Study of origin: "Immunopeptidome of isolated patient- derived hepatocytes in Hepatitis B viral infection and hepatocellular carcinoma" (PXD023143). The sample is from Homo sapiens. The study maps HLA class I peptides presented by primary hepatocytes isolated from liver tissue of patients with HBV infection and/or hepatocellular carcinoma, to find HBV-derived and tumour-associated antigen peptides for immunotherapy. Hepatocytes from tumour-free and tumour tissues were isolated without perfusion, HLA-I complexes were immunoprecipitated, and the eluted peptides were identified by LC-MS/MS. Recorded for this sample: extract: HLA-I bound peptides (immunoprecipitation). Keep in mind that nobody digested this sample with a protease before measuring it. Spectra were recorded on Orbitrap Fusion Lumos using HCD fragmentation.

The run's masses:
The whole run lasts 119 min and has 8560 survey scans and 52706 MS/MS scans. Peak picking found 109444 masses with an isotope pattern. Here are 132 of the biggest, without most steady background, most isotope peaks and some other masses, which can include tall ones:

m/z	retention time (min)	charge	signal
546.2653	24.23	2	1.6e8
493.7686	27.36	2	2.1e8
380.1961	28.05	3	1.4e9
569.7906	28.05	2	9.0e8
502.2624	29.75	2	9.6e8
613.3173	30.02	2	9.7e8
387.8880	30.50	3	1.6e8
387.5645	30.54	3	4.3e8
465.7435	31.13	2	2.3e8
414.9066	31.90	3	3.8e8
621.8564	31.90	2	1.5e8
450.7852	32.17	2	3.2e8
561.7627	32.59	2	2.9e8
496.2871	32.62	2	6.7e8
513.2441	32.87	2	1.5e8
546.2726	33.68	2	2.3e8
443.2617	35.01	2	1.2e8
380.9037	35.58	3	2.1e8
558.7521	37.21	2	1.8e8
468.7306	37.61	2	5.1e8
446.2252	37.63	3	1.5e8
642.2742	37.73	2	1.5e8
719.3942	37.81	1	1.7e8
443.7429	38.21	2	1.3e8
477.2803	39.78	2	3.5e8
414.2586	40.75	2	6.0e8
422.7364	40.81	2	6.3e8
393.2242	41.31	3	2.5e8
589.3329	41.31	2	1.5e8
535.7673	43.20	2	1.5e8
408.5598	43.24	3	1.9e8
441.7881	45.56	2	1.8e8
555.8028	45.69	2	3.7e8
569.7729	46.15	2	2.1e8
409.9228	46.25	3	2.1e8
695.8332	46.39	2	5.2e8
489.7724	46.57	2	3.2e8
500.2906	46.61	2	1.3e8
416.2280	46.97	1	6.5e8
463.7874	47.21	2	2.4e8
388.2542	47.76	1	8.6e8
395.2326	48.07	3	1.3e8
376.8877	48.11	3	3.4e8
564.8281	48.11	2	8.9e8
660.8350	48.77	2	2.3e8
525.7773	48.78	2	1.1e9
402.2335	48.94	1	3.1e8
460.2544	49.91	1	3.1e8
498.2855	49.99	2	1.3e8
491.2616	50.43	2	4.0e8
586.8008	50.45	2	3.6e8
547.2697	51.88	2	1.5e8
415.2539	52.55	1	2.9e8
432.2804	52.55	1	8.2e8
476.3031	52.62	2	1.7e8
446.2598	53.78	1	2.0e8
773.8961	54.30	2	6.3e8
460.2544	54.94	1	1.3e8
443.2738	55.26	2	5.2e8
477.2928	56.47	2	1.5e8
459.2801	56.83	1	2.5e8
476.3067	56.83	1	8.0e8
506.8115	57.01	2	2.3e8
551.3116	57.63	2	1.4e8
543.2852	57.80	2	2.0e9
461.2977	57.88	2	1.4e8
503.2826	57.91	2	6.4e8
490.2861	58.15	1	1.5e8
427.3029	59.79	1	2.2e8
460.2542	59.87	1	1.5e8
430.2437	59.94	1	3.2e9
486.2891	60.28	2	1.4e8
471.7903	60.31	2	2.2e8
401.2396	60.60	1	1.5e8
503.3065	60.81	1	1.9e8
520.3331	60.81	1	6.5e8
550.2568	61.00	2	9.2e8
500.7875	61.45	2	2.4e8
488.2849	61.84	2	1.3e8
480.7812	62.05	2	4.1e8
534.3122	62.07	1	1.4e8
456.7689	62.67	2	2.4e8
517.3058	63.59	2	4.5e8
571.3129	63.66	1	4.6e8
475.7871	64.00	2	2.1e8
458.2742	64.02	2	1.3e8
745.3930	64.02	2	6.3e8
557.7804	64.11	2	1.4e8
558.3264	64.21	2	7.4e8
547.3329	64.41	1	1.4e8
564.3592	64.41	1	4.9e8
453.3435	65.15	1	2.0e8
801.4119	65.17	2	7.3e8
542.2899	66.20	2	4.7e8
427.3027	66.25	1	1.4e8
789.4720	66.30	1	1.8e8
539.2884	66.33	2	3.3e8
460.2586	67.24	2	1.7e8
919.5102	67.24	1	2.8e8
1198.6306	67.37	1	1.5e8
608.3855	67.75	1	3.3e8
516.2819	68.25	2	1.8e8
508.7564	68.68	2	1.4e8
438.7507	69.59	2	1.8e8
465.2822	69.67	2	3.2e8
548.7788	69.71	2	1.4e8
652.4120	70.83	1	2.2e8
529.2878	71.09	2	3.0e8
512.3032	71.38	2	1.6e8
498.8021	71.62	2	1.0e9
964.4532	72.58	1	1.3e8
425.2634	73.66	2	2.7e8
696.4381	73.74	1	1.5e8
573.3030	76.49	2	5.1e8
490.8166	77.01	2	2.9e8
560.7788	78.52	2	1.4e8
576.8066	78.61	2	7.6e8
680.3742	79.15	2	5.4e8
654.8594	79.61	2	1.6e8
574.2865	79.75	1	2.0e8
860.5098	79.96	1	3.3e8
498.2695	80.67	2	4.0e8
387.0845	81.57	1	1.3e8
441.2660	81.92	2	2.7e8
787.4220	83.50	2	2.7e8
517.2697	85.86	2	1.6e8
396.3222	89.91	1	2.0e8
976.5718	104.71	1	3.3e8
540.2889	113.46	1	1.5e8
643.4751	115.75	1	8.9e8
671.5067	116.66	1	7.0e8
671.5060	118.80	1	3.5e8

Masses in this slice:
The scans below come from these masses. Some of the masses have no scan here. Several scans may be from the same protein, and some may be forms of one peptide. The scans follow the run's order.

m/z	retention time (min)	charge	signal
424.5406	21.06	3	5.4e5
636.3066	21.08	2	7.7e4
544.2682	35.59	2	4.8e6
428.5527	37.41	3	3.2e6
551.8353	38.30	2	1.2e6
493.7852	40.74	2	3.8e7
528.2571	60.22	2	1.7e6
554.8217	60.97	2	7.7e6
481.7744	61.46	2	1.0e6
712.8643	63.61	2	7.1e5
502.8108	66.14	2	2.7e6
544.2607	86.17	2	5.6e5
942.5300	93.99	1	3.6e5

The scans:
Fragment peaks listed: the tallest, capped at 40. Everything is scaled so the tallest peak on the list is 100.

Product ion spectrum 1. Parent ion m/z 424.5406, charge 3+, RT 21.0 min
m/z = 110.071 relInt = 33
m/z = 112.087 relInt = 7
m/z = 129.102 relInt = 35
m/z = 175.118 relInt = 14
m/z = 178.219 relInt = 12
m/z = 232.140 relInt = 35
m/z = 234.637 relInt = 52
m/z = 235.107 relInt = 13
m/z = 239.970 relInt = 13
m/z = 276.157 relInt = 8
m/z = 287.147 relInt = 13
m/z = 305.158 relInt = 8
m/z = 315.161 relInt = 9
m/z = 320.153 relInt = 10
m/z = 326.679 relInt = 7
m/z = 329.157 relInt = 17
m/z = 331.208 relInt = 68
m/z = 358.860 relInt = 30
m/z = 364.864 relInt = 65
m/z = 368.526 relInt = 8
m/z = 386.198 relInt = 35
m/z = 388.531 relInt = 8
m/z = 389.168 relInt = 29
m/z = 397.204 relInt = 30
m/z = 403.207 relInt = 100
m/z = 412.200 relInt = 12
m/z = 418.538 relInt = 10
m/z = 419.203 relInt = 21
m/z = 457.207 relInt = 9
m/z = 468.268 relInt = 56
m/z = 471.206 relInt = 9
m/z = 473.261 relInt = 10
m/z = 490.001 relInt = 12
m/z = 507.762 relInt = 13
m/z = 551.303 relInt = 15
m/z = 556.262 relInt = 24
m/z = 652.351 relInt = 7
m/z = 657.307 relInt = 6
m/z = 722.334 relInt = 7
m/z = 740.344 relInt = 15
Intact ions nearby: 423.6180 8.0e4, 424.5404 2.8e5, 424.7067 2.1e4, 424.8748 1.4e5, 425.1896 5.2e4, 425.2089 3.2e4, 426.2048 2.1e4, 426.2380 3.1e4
Ion assignments: 175.118 = y1; 232.140 = y2; 331.208 = y3; 468.268 = y4; 234.637 = y4²⁺; 386.198 = y9³⁺; 419.203 = b3; 556.262 = b4; 657.307 = b5; 329.157 = b5²⁺; 471.206 = b7²⁺; 551.303 = y5-CH4SO; 652.351 = y6-CH4SO; 320.153 = b5-H2O²⁺; 740.344 = b6-CH4SO; 235.107 = a2; 403.207 = prec-CH4SO³⁺; 418.538 = prec-H2O³⁺; 110.071 = imm(H); 112.087 = imm(R-NH3)
Proposed peptide: DFRHTM[Oxidation]HVGR
Conf.: 0.99
Source protein: Cdc42 effector protein 4 (CDC42EP4, Q9H3Q1) (or a close relative)

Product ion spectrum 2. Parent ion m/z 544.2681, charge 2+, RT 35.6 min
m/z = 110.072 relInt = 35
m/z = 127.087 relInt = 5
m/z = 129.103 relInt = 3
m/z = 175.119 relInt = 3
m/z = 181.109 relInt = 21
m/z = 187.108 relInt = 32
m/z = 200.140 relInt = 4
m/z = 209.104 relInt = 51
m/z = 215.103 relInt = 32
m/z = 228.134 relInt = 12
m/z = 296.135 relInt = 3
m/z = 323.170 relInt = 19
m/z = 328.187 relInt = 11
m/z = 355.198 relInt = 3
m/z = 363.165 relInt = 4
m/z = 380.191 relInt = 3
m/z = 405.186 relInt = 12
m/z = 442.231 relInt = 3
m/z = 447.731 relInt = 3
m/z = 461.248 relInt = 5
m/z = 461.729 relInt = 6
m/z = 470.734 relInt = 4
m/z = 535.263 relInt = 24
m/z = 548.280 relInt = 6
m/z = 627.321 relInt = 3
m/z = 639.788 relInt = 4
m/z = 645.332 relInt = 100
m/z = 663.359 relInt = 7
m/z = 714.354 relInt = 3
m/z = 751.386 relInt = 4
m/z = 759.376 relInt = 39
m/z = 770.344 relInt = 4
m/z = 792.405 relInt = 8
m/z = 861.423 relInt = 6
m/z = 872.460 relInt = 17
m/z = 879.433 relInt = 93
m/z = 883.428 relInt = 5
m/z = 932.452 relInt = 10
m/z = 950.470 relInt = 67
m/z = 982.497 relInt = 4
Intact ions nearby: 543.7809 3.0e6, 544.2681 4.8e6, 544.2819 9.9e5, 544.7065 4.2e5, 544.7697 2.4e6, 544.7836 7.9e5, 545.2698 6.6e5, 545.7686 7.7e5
Ion assignments: 663.359 = y5; 792.405 = y6; 879.433 = y7; 950.470 = y8; 209.104 = b2; 296.135 = b3; 405.186 = b7²⁺; 461.729 = b8²⁺; 861.423 = y7-H2O; 932.452 = y8-H2O; 181.109 = a2; 535.263 = prec-H2O²⁺; 110.072 = imm(H)
Proposed peptide: HASENNRIF
Conf.: 0.99
Source protein: Adenosine kinase (ADK, P55263)
Probably co-isolated: DVLNPSGTQR, charge 2, m/z 543.78; its peaks: 175.119 = y1; 215.103 = b2; 328.187 = b3; 442.231 = b4; 461.248 = y4; 548.280 = y5; 645.332 = y6; 759.376 = y7; 872.460 = y8

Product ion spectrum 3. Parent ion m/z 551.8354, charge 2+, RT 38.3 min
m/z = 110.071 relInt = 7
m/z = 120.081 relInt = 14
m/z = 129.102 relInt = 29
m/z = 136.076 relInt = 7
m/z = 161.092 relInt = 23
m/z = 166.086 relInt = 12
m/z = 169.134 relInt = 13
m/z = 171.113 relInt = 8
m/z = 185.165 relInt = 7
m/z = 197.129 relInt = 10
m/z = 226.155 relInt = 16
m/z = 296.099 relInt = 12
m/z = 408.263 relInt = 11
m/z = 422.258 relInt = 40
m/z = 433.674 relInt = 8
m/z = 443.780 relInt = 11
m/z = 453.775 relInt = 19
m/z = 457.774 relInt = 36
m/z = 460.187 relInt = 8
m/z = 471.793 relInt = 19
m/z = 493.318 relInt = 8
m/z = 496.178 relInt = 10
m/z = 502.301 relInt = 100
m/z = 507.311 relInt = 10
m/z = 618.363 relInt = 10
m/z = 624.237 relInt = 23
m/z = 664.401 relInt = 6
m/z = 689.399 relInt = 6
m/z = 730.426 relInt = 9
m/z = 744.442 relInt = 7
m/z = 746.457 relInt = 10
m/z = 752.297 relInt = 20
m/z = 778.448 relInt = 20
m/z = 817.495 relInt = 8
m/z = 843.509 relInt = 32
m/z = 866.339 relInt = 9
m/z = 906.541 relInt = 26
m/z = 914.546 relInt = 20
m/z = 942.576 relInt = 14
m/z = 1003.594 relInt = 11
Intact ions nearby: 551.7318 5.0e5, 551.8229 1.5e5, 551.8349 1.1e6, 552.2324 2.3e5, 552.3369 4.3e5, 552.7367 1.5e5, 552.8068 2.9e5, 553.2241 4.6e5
Ion assignments: 161.092 = y2; 664.401 = y6; 778.448 = y7; 906.541 = y8; 453.775 = y8²⁺; 1003.594 = y9; 502.301 = y9²⁺; 197.129 = b2; 730.426 = b6; 843.509 = b7; 422.258 = b7²⁺; 942.576 = b8; 471.793 = b8²⁺; 507.311 = b9²⁺; 169.134 = a2; 171.113 = VA internal; 226.155 = PK internal; 744.442 = PKNYKL internal; 136.076 = imm(Y)
Proposed peptide: VPKNYKLVAA
Conf.: 0.99
Source protein: Cleavage and polyadenylation specificity factor subunit 5 (NUDT21, O43809)

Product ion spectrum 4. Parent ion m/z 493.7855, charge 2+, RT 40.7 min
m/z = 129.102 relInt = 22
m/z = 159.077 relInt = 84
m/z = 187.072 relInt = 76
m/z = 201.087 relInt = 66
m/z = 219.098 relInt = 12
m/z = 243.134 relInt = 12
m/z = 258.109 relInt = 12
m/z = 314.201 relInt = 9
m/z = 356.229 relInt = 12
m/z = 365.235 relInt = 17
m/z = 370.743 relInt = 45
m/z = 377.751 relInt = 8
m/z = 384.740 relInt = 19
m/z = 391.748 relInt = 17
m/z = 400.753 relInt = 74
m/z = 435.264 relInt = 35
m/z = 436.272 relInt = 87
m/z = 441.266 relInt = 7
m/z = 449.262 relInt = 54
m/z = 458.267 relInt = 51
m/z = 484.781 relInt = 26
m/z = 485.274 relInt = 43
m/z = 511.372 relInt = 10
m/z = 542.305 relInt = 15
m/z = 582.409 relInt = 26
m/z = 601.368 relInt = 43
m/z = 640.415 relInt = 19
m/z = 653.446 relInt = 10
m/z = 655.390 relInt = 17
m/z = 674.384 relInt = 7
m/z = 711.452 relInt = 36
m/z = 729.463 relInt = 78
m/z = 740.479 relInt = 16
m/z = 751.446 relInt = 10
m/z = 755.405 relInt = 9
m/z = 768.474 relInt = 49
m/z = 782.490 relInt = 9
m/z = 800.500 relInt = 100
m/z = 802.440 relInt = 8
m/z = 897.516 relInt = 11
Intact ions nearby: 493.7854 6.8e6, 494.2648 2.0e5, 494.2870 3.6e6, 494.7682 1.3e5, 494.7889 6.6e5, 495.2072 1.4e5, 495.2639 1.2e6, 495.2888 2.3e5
Ion assignments: 219.098 = y2; 601.368 = y5; 729.463 = y6; 365.235 = y6²⁺; 800.500 = y7; 400.753 = y7²⁺; 436.272 = y8²⁺; 187.072 = b2; 258.109 = b3; 542.305 = b5; 655.390 = b6; 768.474 = b7; 384.740 = b7²⁺; 897.516 = b8; 449.262 = b8²⁺; 201.087 = y2-H2O; 711.452 = y6-H2O; 356.229 = y6-H2O²⁺; 782.490 = y7-H2O; 391.748 = y7-H2O²⁺; 751.446 = b7-NH3; 159.077 = a2; 740.479 = a7; 484.781 = prec-H2O²⁺; 485.274 = prec-NH3²⁺; 243.134 = LE internal; 511.372 = KRLL internal
Proposed peptide: DAAKRLLEA
Conf.: 0.99
Source protein: Neurogenic locus notch homolog protein 1 (NOTCH1, P46531)

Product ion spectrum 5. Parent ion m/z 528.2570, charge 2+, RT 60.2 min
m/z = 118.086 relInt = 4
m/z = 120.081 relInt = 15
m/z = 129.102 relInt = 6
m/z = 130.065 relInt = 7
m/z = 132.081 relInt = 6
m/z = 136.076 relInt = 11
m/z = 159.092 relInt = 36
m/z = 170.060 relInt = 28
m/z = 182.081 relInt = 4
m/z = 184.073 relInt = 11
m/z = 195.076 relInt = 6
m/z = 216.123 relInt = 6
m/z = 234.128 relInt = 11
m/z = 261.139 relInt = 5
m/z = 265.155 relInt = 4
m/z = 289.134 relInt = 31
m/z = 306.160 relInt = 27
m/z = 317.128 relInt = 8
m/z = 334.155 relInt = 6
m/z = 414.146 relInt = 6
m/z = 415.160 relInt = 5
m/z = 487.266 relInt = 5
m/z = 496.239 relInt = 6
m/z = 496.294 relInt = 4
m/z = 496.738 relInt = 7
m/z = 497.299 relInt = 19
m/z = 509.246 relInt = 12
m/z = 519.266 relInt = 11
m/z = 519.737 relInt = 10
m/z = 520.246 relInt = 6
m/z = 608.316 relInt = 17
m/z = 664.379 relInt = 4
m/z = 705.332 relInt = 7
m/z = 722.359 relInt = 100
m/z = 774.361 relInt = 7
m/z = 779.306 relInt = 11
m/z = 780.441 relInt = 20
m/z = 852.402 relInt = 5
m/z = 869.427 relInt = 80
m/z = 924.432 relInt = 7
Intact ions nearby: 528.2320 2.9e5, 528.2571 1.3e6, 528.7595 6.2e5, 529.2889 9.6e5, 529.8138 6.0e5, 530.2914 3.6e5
Ion assignments: 182.081 = y1; 509.246 = y4; 608.316 = y5; 722.359 = y6; 869.427 = y7; 334.155 = b2; 705.332 = y6-NH3; 852.402 = y7-NH3; 306.160 = a2; 120.081 = imm(F); 136.076 = imm(Y); 159.092 = imm(W)
Proposed peptide: WFNVRNGY
Conf.: 0.99
Source protein: Y-box-binding protein 1 (YBX1, P67809) (or a close relative)

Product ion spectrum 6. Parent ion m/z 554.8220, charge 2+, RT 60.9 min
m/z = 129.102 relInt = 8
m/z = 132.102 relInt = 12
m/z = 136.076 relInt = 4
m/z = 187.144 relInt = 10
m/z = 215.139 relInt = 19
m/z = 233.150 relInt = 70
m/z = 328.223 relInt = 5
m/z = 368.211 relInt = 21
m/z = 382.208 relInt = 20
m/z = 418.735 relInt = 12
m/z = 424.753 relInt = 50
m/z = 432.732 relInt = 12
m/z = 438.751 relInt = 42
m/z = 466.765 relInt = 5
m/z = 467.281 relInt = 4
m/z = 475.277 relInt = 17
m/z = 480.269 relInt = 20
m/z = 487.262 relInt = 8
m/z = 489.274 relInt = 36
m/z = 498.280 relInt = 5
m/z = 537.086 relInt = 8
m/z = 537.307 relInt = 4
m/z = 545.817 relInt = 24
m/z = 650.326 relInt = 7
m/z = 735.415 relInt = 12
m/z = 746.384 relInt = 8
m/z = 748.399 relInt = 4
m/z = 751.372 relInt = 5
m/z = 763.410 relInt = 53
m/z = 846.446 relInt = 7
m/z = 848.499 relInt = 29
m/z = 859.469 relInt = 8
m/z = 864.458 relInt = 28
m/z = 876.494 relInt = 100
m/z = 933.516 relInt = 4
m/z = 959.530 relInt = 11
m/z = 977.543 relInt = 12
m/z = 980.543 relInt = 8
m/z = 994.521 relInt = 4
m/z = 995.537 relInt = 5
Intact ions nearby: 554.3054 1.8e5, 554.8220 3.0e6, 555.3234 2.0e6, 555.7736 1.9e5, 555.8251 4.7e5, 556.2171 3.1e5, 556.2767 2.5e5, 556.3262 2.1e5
Ion assignments: 132.102 = y1; 233.150 = y2; 980.543 = y8; 487.262 = b4; 650.326 = b5; 763.410 = b6; 382.208 = b6²⁺; 876.494 = b7; 438.751 = b7²⁺; 977.543 = b8; 489.274 = b8²⁺; 215.139 = y2-H2O; 328.223 = y3-H2O; 746.384 = b6-NH3; 859.469 = b7-NH3; 959.530 = b8-H2O; 480.269 = b8-H2O²⁺; 735.415 = a6; 848.499 = a7; 545.817 = prec-H2O²⁺; 136.076 = imm(Y)
Proposed peptide: KSRDYLLTL
Conf.: 0.99
Source protein: Transmembrane protein 39B (TMEM39B, Q9GZU3)

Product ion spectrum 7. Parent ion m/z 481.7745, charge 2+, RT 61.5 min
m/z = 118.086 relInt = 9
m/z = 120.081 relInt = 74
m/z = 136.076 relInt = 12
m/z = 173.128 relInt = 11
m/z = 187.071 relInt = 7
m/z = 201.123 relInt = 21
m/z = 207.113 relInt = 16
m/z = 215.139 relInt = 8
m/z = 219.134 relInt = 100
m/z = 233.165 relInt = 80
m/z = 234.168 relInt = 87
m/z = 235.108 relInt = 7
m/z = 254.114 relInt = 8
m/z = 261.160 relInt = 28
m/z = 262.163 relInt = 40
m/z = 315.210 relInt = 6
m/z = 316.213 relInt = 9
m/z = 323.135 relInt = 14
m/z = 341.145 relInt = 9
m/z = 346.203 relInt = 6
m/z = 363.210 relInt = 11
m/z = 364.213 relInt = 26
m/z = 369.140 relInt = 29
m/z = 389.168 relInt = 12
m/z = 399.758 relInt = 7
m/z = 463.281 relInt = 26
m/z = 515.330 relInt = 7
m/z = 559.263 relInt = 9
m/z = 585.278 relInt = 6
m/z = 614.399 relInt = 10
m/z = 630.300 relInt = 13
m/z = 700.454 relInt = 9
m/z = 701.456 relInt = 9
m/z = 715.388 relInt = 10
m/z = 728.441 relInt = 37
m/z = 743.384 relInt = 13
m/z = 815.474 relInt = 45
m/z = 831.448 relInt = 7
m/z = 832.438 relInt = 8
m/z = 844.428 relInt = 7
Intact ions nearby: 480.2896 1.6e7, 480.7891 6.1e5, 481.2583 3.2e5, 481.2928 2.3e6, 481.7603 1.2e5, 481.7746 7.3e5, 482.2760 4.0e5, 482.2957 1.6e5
Ion assignments: 515.330 = y4; 614.399 = y5; 728.441 = y6; 815.474 = y7; 235.108 = b2; 831.448 = b7; 207.113 = a2; 120.081 = imm(F)
Proposed peptide: FSNVRINL
Conf.: 0.99
Source protein: Caveolin-1 (CAV1, Q03135)

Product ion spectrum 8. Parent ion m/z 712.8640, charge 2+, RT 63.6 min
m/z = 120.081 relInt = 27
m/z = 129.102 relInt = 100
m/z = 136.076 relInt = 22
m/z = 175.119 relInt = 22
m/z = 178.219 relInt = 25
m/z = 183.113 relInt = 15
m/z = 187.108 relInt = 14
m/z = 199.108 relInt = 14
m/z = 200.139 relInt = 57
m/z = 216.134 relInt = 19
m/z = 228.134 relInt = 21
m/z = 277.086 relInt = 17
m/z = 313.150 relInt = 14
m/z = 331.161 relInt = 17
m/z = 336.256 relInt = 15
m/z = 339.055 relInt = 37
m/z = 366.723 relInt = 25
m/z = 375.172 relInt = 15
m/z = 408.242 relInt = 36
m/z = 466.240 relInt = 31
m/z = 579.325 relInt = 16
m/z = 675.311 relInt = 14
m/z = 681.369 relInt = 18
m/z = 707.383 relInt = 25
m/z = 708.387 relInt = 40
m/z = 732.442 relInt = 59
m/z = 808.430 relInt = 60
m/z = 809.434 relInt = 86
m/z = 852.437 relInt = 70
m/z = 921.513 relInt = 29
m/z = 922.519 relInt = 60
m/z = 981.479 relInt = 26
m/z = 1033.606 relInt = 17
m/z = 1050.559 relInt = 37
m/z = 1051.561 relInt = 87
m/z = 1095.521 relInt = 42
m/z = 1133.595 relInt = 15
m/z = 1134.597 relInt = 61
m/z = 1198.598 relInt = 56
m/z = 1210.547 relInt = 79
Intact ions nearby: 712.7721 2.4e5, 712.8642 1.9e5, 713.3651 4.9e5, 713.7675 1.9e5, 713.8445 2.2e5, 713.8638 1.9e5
Ion assignments: 175.119 = y1; 466.240 = y3; 579.325 = y4; 707.383 = y5; 808.430 = y6; 921.513 = y7; 1050.559 = y8; 228.134 = b2; 375.172 = b3; 1133.595 = y9-CH4SO; 200.139 = a2; 136.076 = imm(Y)
Proposed peptide: NLM[Oxidation]ELTQIYQR
Conf.: 0.99
Source protein: Apolipoprotein L3 (APOL3, O95236)

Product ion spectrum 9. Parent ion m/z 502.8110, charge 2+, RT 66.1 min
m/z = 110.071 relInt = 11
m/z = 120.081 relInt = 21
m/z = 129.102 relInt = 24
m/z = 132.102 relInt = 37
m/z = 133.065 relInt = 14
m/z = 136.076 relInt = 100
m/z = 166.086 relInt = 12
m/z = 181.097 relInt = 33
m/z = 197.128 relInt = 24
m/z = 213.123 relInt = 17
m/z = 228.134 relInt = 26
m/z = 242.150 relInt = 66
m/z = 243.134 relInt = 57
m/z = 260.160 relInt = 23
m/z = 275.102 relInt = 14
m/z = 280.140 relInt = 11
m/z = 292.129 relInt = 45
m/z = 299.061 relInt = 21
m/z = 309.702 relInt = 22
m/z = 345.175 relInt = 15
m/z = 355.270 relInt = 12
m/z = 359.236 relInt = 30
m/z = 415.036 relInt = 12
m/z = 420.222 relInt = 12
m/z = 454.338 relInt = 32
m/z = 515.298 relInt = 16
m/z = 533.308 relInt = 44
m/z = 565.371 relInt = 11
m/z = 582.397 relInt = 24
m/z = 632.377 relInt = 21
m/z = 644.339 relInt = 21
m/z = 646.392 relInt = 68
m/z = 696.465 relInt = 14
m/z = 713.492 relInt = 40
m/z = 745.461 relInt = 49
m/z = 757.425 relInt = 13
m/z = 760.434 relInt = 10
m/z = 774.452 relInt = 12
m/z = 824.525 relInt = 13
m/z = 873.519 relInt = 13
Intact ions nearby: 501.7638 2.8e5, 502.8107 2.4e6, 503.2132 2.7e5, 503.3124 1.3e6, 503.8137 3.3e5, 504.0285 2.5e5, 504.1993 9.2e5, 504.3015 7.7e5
Ion assignments: 132.102 = y1; 260.160 = y2; 713.492 = y6; 292.129 = b2; 420.222 = b3; 533.308 = b4; 646.392 = b5; 745.461 = b6; 873.519 = b7; 242.150 = y2-H2O; 243.134 = y2-NH3; 696.465 = y6-NH3; 824.525 = y7-NH3; 275.102 = b2-NH3; 515.298 = b4-H2O; 228.134 = VQ internal; 355.270 = KLI internal; 454.338 = KLIV internal; 136.076 = imm(Y)
Proposed peptide: YQKLIVQI
Conf.: 0.99
Source protein: Beta-chimaerin (CHN2, P52757)

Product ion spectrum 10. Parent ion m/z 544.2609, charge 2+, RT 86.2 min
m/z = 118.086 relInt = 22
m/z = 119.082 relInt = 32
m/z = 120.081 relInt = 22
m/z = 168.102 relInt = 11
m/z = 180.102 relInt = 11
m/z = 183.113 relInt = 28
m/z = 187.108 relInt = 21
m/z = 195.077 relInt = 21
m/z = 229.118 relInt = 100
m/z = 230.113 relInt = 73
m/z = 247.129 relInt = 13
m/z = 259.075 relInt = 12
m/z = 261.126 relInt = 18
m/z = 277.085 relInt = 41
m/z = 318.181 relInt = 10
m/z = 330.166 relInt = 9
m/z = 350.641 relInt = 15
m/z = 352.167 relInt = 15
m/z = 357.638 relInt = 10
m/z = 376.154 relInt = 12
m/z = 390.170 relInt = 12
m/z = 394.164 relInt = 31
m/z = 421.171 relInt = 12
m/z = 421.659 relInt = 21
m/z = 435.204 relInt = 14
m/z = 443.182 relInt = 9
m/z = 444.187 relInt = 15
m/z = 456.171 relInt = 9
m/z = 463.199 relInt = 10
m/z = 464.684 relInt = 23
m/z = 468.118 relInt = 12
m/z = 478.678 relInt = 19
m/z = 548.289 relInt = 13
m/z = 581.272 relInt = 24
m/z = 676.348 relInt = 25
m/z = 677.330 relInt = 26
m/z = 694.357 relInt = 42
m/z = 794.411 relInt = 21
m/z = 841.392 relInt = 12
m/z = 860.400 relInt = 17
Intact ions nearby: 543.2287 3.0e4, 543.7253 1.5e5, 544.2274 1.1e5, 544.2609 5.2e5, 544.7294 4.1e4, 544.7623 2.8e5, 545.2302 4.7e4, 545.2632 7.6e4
Ion assignments: 118.086 = y1; 247.129 = y2; 394.164 = y3; 230.113 = b2; 581.272 = b5; 694.357 = b6; 841.392 = b7; 229.118 = y2-H2O; 330.166 = y3-CH4SO; 376.154 = y3-H2O; 794.411 = y7-CH4SO; 676.348 = b6-H2O; 677.330 = b6-NH3; 259.075 = M[Oxidation]E-H2O internal; 261.126 = LM[Oxidation] internal; 277.085 = M[Oxidation]E internal; 318.181 = GFL internal; 352.167 = FGF internal; 390.170 = LM[Oxidation]E internal; 120.081 = imm(F)
Proposed peptide: TQFGFLM[Oxidation]EV
Conf.: 0.99
Source protein: Caspase recruitment domain-containing protein 6 (CARD6, Q9BX69)

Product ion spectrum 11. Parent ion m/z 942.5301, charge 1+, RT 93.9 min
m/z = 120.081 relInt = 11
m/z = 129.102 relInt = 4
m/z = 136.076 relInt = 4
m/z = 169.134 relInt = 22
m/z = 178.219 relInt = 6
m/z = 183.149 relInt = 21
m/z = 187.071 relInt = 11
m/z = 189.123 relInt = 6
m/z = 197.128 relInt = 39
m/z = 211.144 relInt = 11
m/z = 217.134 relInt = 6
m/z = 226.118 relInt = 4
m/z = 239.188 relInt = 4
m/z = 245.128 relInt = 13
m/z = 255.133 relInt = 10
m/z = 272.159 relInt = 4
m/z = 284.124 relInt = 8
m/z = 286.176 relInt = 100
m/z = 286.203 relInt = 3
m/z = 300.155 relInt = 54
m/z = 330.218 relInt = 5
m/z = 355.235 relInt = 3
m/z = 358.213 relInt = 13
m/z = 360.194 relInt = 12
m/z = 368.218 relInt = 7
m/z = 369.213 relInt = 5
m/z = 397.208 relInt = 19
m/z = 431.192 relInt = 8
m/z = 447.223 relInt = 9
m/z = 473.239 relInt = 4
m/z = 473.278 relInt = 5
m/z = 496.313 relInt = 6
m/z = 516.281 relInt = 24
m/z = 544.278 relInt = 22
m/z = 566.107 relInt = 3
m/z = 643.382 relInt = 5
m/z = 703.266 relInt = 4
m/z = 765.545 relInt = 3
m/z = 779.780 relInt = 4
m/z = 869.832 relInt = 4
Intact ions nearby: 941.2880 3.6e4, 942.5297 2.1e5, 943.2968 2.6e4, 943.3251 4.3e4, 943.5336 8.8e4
Ion assignments: 189.123 = y2; 286.176 = y3; 496.313 = y5; 643.382 = y6; 187.071 = b2; 300.155 = b3; 447.223 = b4; 544.278 = b5; 272.159 = a3; 516.281 = a5; 169.134 = PV-CO internal; 183.149 = PI-CO internal; 197.128 = PV internal; 211.144 = PI internal; 217.134 = FP-CO internal; 245.128 = FP internal; 358.213 = IFP internal; 120.081 = imm(F)
Proposed peptide: DAIFPIPVA
Conf.: 0.99
Source protein: Thrombospondin type-1 domain-containing protein 7A (THSD7A, Q9UPZ6)

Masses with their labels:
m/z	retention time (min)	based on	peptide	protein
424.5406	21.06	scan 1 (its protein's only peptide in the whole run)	DFRHTM[Oxidation]HVGR	CDC42EP4 (or a close relative) (rests on one peptide)
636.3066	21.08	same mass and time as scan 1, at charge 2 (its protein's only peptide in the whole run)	DFRHTM[Oxidation]HVGR	CDC42EP4 (or a close relative) (rests on one peptide)
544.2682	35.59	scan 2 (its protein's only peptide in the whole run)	HASENNRIF	ADK (rests on one peptide)
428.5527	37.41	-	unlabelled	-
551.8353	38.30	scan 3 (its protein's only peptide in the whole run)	VPKNYKLVAA	NUDT21 (rests on one peptide)
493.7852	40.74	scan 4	DAAKRLLEA	NOTCH1
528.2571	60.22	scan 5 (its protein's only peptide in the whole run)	WFNVRNGY	YBX1 (or a close relative) (rests on one peptide)
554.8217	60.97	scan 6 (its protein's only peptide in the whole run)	KSRDYLLTL	TMEM39B (rests on one peptide)
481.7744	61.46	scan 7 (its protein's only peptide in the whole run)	FSNVRINL	CAV1 (rests on one peptide)
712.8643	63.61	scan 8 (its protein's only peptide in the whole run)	NLM[Oxidation]ELTQIYQR	APOL3 (rests on one peptide)
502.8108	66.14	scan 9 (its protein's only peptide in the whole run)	YQKLIVQI	CHN2 (rests on one peptide)
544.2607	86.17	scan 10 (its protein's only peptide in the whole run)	TQFGFLM[Oxidation]EV	CARD6 (rests on one peptide)
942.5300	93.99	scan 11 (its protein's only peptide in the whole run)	DAIFPIPVA	THSD7A (rests on one peptide)